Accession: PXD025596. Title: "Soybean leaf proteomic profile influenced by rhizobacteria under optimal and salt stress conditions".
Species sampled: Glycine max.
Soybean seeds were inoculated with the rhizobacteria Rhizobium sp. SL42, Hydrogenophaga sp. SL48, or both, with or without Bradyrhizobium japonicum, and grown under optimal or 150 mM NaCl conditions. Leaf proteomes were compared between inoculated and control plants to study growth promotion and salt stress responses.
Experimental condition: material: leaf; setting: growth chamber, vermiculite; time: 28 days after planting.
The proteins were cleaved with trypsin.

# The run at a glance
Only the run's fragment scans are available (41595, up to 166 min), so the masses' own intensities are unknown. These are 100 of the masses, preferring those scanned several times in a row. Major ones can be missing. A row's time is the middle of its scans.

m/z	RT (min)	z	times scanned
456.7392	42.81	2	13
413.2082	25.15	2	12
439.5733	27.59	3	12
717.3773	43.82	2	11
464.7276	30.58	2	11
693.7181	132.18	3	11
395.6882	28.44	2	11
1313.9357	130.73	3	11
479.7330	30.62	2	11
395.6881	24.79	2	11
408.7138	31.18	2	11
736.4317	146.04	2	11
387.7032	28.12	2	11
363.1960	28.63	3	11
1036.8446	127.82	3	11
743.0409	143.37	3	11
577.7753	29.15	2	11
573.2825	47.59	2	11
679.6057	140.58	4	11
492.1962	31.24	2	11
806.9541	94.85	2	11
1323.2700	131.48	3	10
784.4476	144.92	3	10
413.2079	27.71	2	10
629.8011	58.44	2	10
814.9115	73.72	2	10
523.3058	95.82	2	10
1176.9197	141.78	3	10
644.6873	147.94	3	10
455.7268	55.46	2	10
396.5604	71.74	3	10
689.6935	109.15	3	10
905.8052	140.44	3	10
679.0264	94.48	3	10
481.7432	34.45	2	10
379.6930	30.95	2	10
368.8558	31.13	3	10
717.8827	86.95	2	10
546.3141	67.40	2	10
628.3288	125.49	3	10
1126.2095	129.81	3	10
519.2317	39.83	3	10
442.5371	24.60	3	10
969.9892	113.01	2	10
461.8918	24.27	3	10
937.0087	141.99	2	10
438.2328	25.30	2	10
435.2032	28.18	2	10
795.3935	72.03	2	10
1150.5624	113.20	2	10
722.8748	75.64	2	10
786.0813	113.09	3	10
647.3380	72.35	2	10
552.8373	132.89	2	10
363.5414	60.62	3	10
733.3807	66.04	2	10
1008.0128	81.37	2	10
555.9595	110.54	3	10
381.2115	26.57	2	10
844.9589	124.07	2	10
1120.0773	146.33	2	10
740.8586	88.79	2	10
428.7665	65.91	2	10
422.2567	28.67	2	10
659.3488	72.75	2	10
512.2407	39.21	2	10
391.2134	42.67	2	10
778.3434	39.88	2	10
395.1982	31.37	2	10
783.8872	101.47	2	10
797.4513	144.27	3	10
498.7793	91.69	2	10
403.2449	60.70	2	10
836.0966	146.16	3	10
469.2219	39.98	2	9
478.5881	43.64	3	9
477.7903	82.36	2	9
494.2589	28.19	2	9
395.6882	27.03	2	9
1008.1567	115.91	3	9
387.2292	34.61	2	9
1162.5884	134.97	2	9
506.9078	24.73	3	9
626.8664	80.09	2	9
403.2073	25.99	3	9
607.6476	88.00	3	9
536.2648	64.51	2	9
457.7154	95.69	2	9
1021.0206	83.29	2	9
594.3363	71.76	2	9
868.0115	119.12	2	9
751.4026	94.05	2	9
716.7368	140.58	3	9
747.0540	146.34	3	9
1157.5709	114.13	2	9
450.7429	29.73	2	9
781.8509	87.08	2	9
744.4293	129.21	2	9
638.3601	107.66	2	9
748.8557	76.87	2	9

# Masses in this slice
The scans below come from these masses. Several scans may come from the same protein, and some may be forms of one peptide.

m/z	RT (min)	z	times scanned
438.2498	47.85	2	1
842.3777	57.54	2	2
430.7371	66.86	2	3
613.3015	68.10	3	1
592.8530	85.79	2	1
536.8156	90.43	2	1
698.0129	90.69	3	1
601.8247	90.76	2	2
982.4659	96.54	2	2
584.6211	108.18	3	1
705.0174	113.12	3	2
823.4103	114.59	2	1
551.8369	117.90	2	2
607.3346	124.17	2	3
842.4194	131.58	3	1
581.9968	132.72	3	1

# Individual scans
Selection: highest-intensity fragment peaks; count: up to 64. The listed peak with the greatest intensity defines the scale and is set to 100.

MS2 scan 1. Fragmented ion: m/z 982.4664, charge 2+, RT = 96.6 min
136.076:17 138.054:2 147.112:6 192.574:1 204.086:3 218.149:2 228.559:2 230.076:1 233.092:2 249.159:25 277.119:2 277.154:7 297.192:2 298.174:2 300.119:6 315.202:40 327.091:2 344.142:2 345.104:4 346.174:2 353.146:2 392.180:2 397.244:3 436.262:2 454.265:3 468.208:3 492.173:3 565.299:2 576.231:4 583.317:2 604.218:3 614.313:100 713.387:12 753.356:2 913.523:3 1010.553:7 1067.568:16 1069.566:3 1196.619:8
Fragment assignments: 614.31 y6+; 315.20 y3+; 249.16 a2+; 136.08 imm(Y); 1067.57 y11+; 713.39 y7+; 1196.62 y12+; 1010.55 y10+; 277.15 b2+; 300.12 int(PSD); 147.11 y1+; 345.10 int(DDN); 604.22 b5-NH3+; 397.24 int(PSLV); 468.21 int(PSDPA); 492.17 int(DDNF); 218.15 y2+; 277.12 int(FE); 297.19 y3-H2O+; 344.14 int(IDD); 392.18 b3+; 298.17 y3-NH3+; 230.08 int(DN)
Candidate: YIDDNFEGPSLVPSDPAK
Assignment confidence: 0.99

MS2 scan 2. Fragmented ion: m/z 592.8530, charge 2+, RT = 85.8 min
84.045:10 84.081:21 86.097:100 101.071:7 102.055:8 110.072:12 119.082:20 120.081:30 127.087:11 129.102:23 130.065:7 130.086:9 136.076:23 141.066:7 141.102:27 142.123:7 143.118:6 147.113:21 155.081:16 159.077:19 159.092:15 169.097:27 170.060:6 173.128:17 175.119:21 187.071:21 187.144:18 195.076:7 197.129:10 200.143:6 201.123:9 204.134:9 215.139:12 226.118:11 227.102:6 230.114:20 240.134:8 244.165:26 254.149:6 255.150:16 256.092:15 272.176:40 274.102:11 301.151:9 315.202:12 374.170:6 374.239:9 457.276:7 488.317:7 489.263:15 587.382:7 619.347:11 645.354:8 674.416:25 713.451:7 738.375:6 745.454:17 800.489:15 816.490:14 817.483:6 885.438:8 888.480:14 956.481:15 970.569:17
Fragment assignments: 86.10 imm(L/I); 244.17 a3+; 674.42 y6+; 175.12 y1+; 230.11 int(AAS); 187.14 a2+; 970.57 y10+; 745.45 y7+; 816.49 y8+; 215.14 b2+; 226.12 int(GPA); 197.13 b2-H2O+; 240.13 int(PAA); 587.38 y5+; 457.28 y9++; 488.32 y4+; 254.15 b3-H2O+
Candidate: ITGPAASVLTVR
Assignment confidence: 0.99
Looks chimeric with: GESLSATILAPK, charge 2, m/z 593.84; its peaks: 147.11 y1+; 187.07 b2+; 274.10 b3+; 315.20 y3+; 713.45 y7+; 800.49 y8+

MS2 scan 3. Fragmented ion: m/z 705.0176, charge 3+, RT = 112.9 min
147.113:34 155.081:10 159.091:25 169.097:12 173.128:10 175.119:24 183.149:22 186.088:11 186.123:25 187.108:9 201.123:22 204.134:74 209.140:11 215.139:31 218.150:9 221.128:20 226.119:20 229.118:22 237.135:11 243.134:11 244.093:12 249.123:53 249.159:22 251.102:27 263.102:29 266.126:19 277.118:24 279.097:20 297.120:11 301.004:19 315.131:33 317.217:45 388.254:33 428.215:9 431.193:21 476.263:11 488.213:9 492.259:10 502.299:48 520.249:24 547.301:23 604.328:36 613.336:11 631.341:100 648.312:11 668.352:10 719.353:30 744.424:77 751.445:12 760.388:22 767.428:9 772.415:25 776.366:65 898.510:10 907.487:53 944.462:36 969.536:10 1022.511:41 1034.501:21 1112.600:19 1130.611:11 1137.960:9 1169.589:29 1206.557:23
Fragment assignments: 631.34 y6+; 744.42 y7+; 204.13 y2+; 776.37 b8+; 907.49 y8+; 502.30 y5+; 317.22 y3+; 1022.51 y9+; 944.46 b10+; 147.11 y1+; 315.13 int(ENA); 388.25 y4+; 215.14 int(LE-CO); 719.35 b7+; 263.10 int(FD); 1169.59 y10+; 251.10 int(DY-CO); 186.12 y2-H2O+; 520.25 b5+; 547.30 int(PIHQA); 1206.56 b12+; 431.19 int(PAFD); 279.10 int(DY); 226.12 int(AGP); 266.13 int(HQ); 169.10 int(PA); 244.09 int(EN); 476.26 int(PIHQ); 613.34 y6-H2O+; 186.09 int(NA); 243.13 int(LE); 648.31 b6+; 297.12 int(ENA-H2O); 155.08 int(GP); 492.26 a5+; 187.11 y2-NH3+; 428.22 b9-H2O++
Candidate: GDPIHQAGPAFDYLENALGK
Assignment confidence: 0.99

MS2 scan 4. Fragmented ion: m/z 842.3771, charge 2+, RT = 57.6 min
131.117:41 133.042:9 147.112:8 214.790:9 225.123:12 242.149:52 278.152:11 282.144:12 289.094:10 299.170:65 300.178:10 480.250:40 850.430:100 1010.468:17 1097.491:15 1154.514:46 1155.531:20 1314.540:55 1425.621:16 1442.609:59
Fragment assignments: 850.43 y8+; 299.17 b3+; 1442.61 y14+; 1314.54 y12+; 242.15 b2+; 1154.51 y11+; 480.25 y4+; 1010.47 y9+; 1097.49 y10+; 225.12 b2-NH3+; 282.14 b3-NH3+; 278.15 y2+; 289.09 int(GAC[Carbamidomethyl]); 133.04 imm(C(cam)); 147.11 y1+
Candidate: LQGAC[Carbamidomethyl]GSC[Carbamidomethyl]PSSVTTMK
Assignment confidence: 0.99

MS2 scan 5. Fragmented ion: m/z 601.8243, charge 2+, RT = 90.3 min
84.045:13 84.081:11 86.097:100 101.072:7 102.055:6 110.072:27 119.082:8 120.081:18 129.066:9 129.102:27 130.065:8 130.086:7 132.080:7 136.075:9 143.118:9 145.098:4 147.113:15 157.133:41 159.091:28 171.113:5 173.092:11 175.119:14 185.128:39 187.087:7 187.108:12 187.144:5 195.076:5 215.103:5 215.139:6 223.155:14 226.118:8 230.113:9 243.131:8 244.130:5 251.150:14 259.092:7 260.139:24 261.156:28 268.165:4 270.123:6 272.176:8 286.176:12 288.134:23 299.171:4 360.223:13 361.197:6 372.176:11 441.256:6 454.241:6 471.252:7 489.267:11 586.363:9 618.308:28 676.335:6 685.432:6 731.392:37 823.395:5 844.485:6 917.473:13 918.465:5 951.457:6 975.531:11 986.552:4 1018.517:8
Fragment assignments: 86.10 imm(L/I); 157.13 a2+; 185.13 b2+; 731.39 y6+; 618.31 y5+; 261.16 y2+; 159.09 imm(W); 129.10 y1-H2O+; 260.14 int(TW-CO); 288.13 int(TW); 147.11 y1+; 917.47 y7+; 360.22 y3+; 84.05 imm(E-H2O); 286.18 b3+; 372.18 int(IEE); 173.09 int(AT); 84.08 imm(K-NH3); 489.27 y4+; 1018.52 y8+; 471.25 y4-H2O+; 130.09 y1-NH3+; 259.09 int(EE); 102.06 imm(E); 270.12 int(TW-H2O); 454.24 b4-H2O+; 244.13 y2-NH3+; 268.17 b3-H2O+; 145.10 int(AT-CO)
Candidate: LATWIEEVNK
Assignment confidence: 0.99

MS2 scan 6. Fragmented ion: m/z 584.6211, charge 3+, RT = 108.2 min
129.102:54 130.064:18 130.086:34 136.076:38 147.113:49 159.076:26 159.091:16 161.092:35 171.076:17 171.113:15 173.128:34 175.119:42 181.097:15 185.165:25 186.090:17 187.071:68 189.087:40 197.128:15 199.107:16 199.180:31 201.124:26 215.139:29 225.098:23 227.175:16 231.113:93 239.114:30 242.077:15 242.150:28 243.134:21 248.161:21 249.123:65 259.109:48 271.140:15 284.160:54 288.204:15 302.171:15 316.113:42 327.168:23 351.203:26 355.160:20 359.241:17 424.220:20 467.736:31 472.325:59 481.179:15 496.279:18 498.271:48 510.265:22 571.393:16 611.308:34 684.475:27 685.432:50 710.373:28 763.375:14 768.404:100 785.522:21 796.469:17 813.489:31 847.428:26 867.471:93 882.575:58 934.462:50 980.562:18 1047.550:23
Fragment assignments: 249.12 a2+; 129.10 y1-H2O+; 934.46 y8+; 147.11 y1+; 259.11 b2-H2O+; 316.11 int(GEE); 611.31 y5+; 130.09 y1-NH3+; 467.74 y8++; 710.37 y6+; 847.43 y7+; 1047.55 y9+; 248.16 y2+; 424.22 y7++; 496.28 y4+
Candidate: EFGEELISHVDTFTK
Assignment confidence: 0.99

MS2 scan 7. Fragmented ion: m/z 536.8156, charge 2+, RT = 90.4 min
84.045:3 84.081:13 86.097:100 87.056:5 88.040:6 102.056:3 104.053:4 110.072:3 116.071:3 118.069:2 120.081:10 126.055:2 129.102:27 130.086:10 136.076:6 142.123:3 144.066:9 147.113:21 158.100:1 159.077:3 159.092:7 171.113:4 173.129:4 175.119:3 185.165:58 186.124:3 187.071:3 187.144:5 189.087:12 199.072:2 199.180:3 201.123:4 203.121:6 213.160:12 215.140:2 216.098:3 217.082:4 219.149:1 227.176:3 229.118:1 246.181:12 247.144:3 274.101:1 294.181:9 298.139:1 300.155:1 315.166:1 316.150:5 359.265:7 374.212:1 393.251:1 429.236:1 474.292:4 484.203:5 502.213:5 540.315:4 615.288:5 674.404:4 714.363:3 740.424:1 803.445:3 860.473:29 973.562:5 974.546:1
Fragment assignments: 86.10 imm(L/I); 185.17 a2+; 860.47 y8+; 129.10 y1-H2O+; 147.11 y1+; 84.08 imm(K-NH3); 246.18 y2+; 213.16 b2+; 189.09 int(ES-CO); 130.09 y1-NH3+; 359.27 y3+; 88.04 imm(D); 316.15 int(SLD); 973.56 y9+; 201.12 int(SL); 217.08 int(ES); 173.13 int(SL-CO); 674.40 y6+; 474.29 y4+; 171.11 int(LG); 84.05 imm(E-H2O); 102.06 imm(E); 187.07 int(GE); 159.08 int(GE-CO); 803.45 y7+; 714.36 b7+; 199.07 int(ES-H2O); 300.16 int(LGE); 229.12 int(LD); 429.24 int(SLDL); 274.10 int(GES); 298.14 int(SLD-H2O)
Candidate: VLGESLDLVK
Assignment confidence: 0.99

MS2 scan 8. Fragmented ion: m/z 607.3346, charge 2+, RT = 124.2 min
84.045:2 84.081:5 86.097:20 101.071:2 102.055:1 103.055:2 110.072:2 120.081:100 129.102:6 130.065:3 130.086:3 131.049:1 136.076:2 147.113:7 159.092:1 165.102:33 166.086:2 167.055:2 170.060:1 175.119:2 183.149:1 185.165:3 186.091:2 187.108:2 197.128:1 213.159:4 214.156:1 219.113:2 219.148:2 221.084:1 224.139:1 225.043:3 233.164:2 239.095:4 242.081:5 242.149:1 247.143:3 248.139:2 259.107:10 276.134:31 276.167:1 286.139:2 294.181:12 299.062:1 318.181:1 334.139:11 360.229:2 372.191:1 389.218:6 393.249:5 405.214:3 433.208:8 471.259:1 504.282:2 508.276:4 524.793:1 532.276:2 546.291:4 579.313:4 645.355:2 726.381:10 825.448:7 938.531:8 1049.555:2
Fragment assignments: 120.08 imm(F); 276.13 b2+; 86.10 imm(L/I); 294.18 y2+; 334.14 int(FAD); 259.11 b2-NH3+; 726.38 y6+; 938.53 y8+; 433.21 int(VFAD); 825.45 y7+; 147.11 y1+; 129.10 y1-H2O+; 389.22 b3+; 84.08 imm(K-NH3); 393.25 y3+; 213.16 int(LV); 508.28 y4+; 579.31 y5+; 130.09 y1-NH3+; 185.17 int(LV-CO); 247.14 int(VF); 219.15 int(VF-CO); 84.05 imm(Q-NH3); 360.23 int(LVF); 286.14 int(ADV); 248.14 a2+; 219.11 int(FA); 101.07 imm(Q); 214.16 int(QL-CO); 242.15 int(QL); 372.19 b3-NH3+; 318.18 int(VFA); 524.79 y9-H2O++; 471.26 b4-NH3+
Candidate: FQLVFADVFK
Assignment confidence: 0.99

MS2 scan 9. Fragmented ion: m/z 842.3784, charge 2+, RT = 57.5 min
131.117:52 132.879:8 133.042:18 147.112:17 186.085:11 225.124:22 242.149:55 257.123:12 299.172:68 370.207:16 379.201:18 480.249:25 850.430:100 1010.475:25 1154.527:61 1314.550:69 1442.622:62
Same precursor as scan 4 and at about the same time. The peaks in common include scan 4's b3+, y1+, y4+, y8+, y9+, y11+, y12+ and y14+.
Fragment assignments: 850.43 y8+; 1314.55 y12+; 299.17 b3+; 1442.62 y14+; 1154.53 y11+; 242.15 b2+; 480.25 y4+; 1010.48 y9+; 225.12 b2-NH3+; 133.04 imm(C(cam)); 379.20 y3+; 147.11 y1+; 370.21 b4+; 257.12 int(QGA); 186.09 int(QG)
Candidate: LQGAC[Carbamidomethyl]GSC[Carbamidomethyl]PSSVTTMK
Assignment confidence: 0.99

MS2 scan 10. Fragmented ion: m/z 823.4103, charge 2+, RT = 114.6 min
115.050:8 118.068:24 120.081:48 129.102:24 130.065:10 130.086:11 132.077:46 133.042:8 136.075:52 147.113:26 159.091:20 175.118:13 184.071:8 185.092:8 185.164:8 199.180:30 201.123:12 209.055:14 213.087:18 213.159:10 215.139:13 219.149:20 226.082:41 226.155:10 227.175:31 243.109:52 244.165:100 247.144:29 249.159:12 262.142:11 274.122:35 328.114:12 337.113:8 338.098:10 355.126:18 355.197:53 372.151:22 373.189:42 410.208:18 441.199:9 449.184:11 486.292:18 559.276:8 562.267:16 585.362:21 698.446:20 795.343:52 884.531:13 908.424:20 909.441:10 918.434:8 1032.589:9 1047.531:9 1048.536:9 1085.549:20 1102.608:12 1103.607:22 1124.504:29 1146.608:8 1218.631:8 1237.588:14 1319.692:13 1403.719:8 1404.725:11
Fragment assignments: 244.17 y2+; 355.20 y3-H2O+; 243.11 b2+; 120.08 imm(F); 226.08 b2-NH3+; 147.11 y1+; 129.10 y1-H2O+; 372.15 b3+; 585.36 y5+; 698.45 y6+; 159.09 imm(W); 486.29 y4+; 355.13 b3-NH3+; 562.27 int(DFWL); 884.53 y7+; 1404.73 y11+ M+1; 130.09 y1-NH3+; 449.18 int(DFW); 226.16 y2-H2O+; 1403.72 y11+; 1146.61 y9+
Candidate: NQEQDFWLVIEPK
Assignment confidence: 0.90

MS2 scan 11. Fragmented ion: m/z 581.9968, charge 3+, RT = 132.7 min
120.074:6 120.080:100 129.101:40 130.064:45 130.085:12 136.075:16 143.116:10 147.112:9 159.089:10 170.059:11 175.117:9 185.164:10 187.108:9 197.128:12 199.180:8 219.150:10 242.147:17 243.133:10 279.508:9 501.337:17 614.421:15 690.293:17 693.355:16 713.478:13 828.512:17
Fragment assignments: 129.10 y1-H2O+; 828.51 y7+; 690.29 b6+; 501.34 y4+; 614.42 y5+; 713.48 y6+; 130.09 y1-NH3+; 147.11 y1+
Candidate: TSKEEDIIDVLLQLK
Assignment confidence: 0.90

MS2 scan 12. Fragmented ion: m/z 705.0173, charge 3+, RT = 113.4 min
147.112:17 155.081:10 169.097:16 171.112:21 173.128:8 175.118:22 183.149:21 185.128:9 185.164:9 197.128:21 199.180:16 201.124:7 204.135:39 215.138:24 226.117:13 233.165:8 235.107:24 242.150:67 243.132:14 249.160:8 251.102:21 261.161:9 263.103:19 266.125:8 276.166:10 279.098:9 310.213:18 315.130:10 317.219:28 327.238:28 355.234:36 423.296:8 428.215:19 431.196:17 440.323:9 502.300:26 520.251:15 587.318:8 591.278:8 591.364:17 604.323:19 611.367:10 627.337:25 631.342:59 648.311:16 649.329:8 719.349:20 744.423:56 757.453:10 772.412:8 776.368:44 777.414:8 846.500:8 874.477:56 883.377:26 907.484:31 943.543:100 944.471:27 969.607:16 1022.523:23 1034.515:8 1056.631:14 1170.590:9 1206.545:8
Same precursor as scan 3. The peaks in common include scan 3's y1+, y2+, y3+, y5+, y6+, y7+, y8+ and y9+.
Fragment assignments: 242.15 int(ALG); 631.34 y6+; 744.42 y7+; 776.37 b8+; 204.14 y2+; 907.48 y8+; 317.22 y3+; 944.47 b10+; 502.30 y5+; 1022.52 y9+; 719.35 b7+; 428.22 b9-H2O++; 604.32 int(PIHQAG); 147.11 y1+; 431.20 int(PAFD); 648.31 b6+; 520.25 b5+; 226.12 int(AGP); 315.13 int(ENA); 1206.55 b12+
Candidate: GDPIHQAGPAFDYLENALGK
Assignment confidence: 0.99

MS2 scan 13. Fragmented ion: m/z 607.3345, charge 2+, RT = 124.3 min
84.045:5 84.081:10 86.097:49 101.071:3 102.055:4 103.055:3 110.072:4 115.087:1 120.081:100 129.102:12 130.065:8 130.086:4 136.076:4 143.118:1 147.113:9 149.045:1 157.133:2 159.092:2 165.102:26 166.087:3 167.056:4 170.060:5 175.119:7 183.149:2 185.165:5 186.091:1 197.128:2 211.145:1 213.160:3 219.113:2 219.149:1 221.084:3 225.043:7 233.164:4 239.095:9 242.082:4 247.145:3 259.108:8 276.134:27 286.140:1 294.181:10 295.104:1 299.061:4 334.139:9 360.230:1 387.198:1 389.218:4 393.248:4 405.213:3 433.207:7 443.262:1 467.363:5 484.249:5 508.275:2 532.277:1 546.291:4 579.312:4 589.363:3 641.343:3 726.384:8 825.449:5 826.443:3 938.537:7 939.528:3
Same precursor as scan 8 and at about the same time. The peaks in common include that scan's y1+, y2+, y3+, y4+, y5+, y6+, y7+ and y8+.
Fragment assignments: 120.08 imm(F); 86.10 imm(L/I); 276.13 b2+; 129.10 y1-H2O+; 84.08 imm(K-NH3); 294.18 y2+; 147.11 y1+; 334.14 int(FAD); 726.38 y6+; 259.11 b2-NH3+; 938.54 y8+; 433.21 int(VFAD); 825.45 y7+; 84.05 imm(Q-NH3); 185.17 int(LV-CO); 393.25 y3+; 389.22 b3+; 130.09 y1-NH3+; 579.31 y5+; 213.16 int(LV); 101.07 imm(Q); 247.15 int(VF); 219.11 int(FA); 508.28 y4+; 286.14 int(ADV); 219.15 int(VF-CO); 360.23 int(LVF)
Candidate: FQLVFADVFK
Assignment confidence: 0.99

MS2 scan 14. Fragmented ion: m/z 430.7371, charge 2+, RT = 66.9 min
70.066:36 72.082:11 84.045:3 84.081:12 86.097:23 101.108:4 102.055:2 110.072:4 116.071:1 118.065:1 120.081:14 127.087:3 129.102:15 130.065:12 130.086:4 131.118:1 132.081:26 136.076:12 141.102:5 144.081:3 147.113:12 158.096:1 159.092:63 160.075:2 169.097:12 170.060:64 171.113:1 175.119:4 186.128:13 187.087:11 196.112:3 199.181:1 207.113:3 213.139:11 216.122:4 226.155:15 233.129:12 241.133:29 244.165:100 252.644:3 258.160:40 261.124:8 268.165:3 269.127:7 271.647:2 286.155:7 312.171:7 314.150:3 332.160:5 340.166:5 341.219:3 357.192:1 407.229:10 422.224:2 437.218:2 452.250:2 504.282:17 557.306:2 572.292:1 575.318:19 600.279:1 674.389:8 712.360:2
Fragment assignments: 244.17 y2+; 159.09 imm(W); 258.16 a2+; 70.07 imm(P); 575.32 y5+; 504.28 y4+; 226.16 y2-H2O+; 129.10 y1-H2O+; 136.08 imm(Y); 169.10 int(AP); 84.08 imm(K-NH3); 233.13 int(PY-CO); 147.11 y1+; 72.08 imm(V); 407.23 y3+; 261.12 int(PY); 674.39 y6+; 286.16 b2+; 141.10 int(AP-CO); 332.16 int(APY); 130.09 y1-NH3+; 101.11 imm(K); 268.17 int(VAP); 252.64 y4++; 422.22 p-NH3++; 171.11 int(VA); 357.19 b3+
Candidate: WVAPYPK
Assignment confidence: 0.99

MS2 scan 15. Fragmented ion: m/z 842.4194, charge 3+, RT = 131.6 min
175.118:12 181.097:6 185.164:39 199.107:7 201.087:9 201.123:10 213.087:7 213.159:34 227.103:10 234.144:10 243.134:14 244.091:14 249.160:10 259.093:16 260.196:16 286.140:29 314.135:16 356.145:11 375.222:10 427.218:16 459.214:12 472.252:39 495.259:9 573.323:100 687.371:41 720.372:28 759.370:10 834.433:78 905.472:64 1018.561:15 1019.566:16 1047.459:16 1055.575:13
Fragment assignments: 573.32 y5+; 834.43 y7+; 905.47 y8+; 687.37 y6+; 185.16 a2+; 213.16 b2+; 1019.57 y9+ M+1; 1047.46 b10-H2O+; 427.22 int(PTDL); 314.14 int(PTD); 260.20 y2+; 259.09 int(EE); 1018.56 y9+; 243.13 int(LE); 201.12 int(LS); 375.22 y3+; 201.09 int(EA); 199.11 int(PT); 181.10 int(PT-H2O)
Candidate: VLSDSFEAESLEEALAFNPTDLK
Assignment confidence: 0.90

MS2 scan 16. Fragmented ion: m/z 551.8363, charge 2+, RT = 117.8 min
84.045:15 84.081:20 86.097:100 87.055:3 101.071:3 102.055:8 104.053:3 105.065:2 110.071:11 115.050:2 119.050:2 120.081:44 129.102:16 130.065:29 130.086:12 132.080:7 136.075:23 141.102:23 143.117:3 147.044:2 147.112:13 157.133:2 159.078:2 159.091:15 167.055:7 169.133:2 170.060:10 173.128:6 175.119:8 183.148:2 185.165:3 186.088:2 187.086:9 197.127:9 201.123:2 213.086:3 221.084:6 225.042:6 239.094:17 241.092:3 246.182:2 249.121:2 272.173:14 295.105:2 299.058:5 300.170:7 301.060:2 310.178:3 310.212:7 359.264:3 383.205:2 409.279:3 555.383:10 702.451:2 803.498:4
Fragment assignments: 86.10 imm(L/I); 120.08 imm(F); 84.08 imm(K-NH3); 129.10 y1-H2O+; 159.09 imm(W); 272.17 a2+; 147.11 y1+; 130.09 y1-NH3+; 555.38 y5+; 197.13 int(PV); 310.21 int(PVL); 300.17 b2+; 803.50 y7+; 359.26 y3+; 409.28 int(PVLV); 169.13 int(PV-CO); 246.18 y2+; 702.45 y6+; 249.12 int(TF); 383.21 b3-H2O+
Candidate: LWTFPVLVK
Assignment confidence: 0.99

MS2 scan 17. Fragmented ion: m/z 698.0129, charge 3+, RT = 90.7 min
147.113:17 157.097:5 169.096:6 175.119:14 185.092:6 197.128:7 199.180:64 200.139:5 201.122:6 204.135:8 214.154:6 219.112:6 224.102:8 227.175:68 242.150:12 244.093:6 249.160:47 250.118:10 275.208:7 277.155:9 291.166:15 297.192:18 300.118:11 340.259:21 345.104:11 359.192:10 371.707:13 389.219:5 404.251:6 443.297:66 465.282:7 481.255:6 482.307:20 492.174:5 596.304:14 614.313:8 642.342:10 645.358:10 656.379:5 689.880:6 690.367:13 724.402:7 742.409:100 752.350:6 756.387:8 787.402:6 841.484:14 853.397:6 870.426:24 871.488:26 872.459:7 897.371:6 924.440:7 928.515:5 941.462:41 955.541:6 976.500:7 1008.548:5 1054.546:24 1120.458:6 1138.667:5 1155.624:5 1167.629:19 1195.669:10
Compared with scan 1, the neutral mass is about 128.10 Da heavier. Shared peaks include that scan's b2+ and y1+. Shifted by that mass: that scan's y3+ to 443.30 (y4+ here), y6+ to 742.41 (y7+ here), y7+ to 841.48 (y8+ here), y11+ to 1195.67 (y12+ here).
Fragment assignments: 742.41 y7+; 443.30 y4+; 249.16 a2+; 297.19 int(PAK); 147.11 y1+; 596.30 int(PSDPAK); 841.48 y8+; 371.71 y7++; 300.12 int(PSD); 345.10 int(DDN); 645.36 y6+; 1195.67 y12+; 277.16 b2+; 275.21 y2+; 724.40 y7-H2O+; 897.37 b7+; 1120.46 b10-H2O+; 492.17 int(DDNF)
Candidate: YIDDNFEGPSLVPSDPAKK
Assignment confidence: 0.99
Looks chimeric with: LIIIANNC[Carbamidomethyl]PPLR, charge 2, m/z 697.40; its peaks: 175.12 y1+; 227.18 b2+; 340.26 b3+; 482.31 y4+; 642.34 y5+; 756.39 y6+; 870.43 y7+; 941.46 y8+; 1054.55 y9+; 1167.63 y10+

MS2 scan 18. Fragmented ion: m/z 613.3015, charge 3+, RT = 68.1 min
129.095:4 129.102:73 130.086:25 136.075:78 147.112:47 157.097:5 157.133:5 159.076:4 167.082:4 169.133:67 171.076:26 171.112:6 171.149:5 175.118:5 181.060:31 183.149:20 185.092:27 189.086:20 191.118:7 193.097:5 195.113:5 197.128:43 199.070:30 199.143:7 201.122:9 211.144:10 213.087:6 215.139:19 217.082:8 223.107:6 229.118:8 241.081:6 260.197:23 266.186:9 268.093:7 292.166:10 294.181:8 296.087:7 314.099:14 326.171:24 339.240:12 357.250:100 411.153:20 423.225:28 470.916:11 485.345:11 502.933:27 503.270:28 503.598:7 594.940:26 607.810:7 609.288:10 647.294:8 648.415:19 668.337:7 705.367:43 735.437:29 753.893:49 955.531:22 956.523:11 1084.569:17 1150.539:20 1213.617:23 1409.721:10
Fragment assignments: 357.25 y3+; 136.08 imm(Y); 129.10 y1-H2O+; 169.13 int(PV-CO); 753.89 y13++; 147.11 y1+; 197.13 int(PV); 705.37 y12++; 199.07 b2-H2O+; 735.44 y6+; 503.27 y13+++ M+1; 423.23 int(PPVE); 502.93 y13+++; 185.09 int(DP-CO); 130.09 y1-NH3+; 326.17 int(PVE); 260.20 y2+; 1213.62 y10+; 955.53 y8+; 183.15 int(PI-CO); 411.15 b4-H2O+; 189.09 a2+; 648.42 y5+; 1084.57 y9+; 314.10 b3-H2O+; 339.24 y3-H2O+; 485.35 y4+; 609.29 int(PPVEEG); 1409.72 y12+; 211.14 int(PI); 292.17 int(YK); 201.12 int(VE-CO); 294.18 int(PPV); 229.12 int(VE); 217.08 b2+; 213.09 int(DP); 195.11 int(PP)
Candidate: ESDPPVEEGYSYKPIK
Assignment confidence: 0.99

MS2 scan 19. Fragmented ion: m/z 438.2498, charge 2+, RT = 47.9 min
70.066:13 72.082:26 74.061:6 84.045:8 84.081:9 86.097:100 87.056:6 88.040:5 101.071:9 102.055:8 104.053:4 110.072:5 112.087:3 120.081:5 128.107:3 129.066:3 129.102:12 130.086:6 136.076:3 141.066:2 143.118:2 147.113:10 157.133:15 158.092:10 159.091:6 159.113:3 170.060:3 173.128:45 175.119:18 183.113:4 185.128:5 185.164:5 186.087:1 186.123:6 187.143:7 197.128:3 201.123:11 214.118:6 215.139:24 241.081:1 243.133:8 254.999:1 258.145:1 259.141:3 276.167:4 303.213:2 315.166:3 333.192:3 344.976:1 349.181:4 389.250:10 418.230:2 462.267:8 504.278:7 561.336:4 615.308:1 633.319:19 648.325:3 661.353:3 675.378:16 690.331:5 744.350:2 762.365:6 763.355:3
Fragment assignments: 86.10 imm(L/I); 173.13 a2+; 72.08 imm(V); 175.12 y1+; 675.38 y6+; 201.12 b2+; 158.09 y1-NH3+; 462.27 y4+; 186.12 int(VN-CO); 74.06 a1+; 87.06 imm(N); 214.12 int(VN); 561.34 y5+; 349.18 y3+; 183.11 b2-H2O+; 315.17 b3+; 112.09 imm(R-NH3)
Candidate: TVNVISSR
Assignment confidence: 0.98

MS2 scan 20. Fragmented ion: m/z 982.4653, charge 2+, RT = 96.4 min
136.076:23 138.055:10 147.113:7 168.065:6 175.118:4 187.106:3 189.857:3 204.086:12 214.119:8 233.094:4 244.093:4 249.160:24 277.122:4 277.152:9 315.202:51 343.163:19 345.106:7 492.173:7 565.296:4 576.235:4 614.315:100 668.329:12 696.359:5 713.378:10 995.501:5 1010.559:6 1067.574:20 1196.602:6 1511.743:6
Same precursor as scan 1 and at about the same time. The peaks in common include scan 1's b2+, y1+, y3+, y6+, y7+, y10+, y11+ and y12+.
Fragment assignments: 614.32 y6+; 315.20 y3+; 249.16 a2+; 136.08 imm(Y); 1067.57 y11+; 713.38 y7+; 277.15 b2+; 147.11 y1+; 492.17 int(DDNF); 345.11 int(DDN); 1010.56 y10+; 1196.60 y12+; 696.36 y7-NH3+
Candidate: YIDDNFEGPSLVPSDPAK
Assignment confidence: 0.90

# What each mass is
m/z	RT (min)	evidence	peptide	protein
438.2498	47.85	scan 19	TVNVISSR	ferric-chelate reductase (NADH) (I1MFX7)
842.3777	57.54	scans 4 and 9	LQGAC[Carbamidomethyl]GSC[Carbamidomethyl]PSSVTTMK	NIF system FeS cluster assembly NifU C-terminal domain-containing protein (C6TBQ1)
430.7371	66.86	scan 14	WVAPYPK	Ycf54-like protein (I1MZM7)
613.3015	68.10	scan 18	ESDPPVEEGYSYKPIK	ferric-chelate reductase (NADH) (I1MFX7)
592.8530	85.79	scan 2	ITGPAASVLTVR	NIF system FeS cluster assembly NifU C-terminal domain-containing protein (C6TBQ1)
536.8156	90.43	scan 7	VLGESLDLVK	GSTL7
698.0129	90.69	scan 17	YIDDNFEGPSLVPSDPAKK	GSTL7
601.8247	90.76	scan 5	LATWIEEVNK	GSTL7
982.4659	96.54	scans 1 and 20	YIDDNFEGPSLVPSDPAK	GSTL7
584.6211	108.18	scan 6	EFGEELISHVDTFTK	GSTL7
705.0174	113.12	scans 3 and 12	GDPIHQAGPAFDYLENALGK	GSTL7
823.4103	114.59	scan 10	NQEQDFWLVIEPK	Ycf54-like protein (I1MZM7)
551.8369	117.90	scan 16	LWTFPVLVK	ferric-chelate reductase (NADH) (I1MFX7)
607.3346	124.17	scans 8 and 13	FQLVFADVFK	GSTL7
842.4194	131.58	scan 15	VLSDSFEAESLEEALAFNPTDLK	Ycf54-like protein (I1MZM7)
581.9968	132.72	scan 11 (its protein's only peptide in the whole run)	TSKEEDIIDVLLQLK	Cytochrome P450 (I1JKS8) (rests on one peptide)

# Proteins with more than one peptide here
- Scans 1, 3, 5, 6, 7, 8, 12, 13, 17 and 20: 7 peptides of glutathione transferase (GSTL7, I1NA39). These scans cover residues 88-131, 139-158, 183-192 and 202-211 of its 237 residues.
- Scans 2, 4 and 9: 2 peptides of NIF system FeS cluster assembly NifU C-terminal domain-containing protein (LOC100803112, C6TBQ1). These scans cover residues 106-121 and 188-199 of its 219 residues.
- Scans 10, 14 and 15: 3 peptides of Ycf54-like protein (LOC100807863, I1MZM7). These scans cover residues 131-143, 180-202 and 209-215 of its 234 residues.
- Scans 16, 18 and 19: 3 peptides of ferric-chelate reductase (NADH) (LOC100794343, I1MFX7). These scans cover residues 120-128, 341-348 and 528-543 of its 732 residues.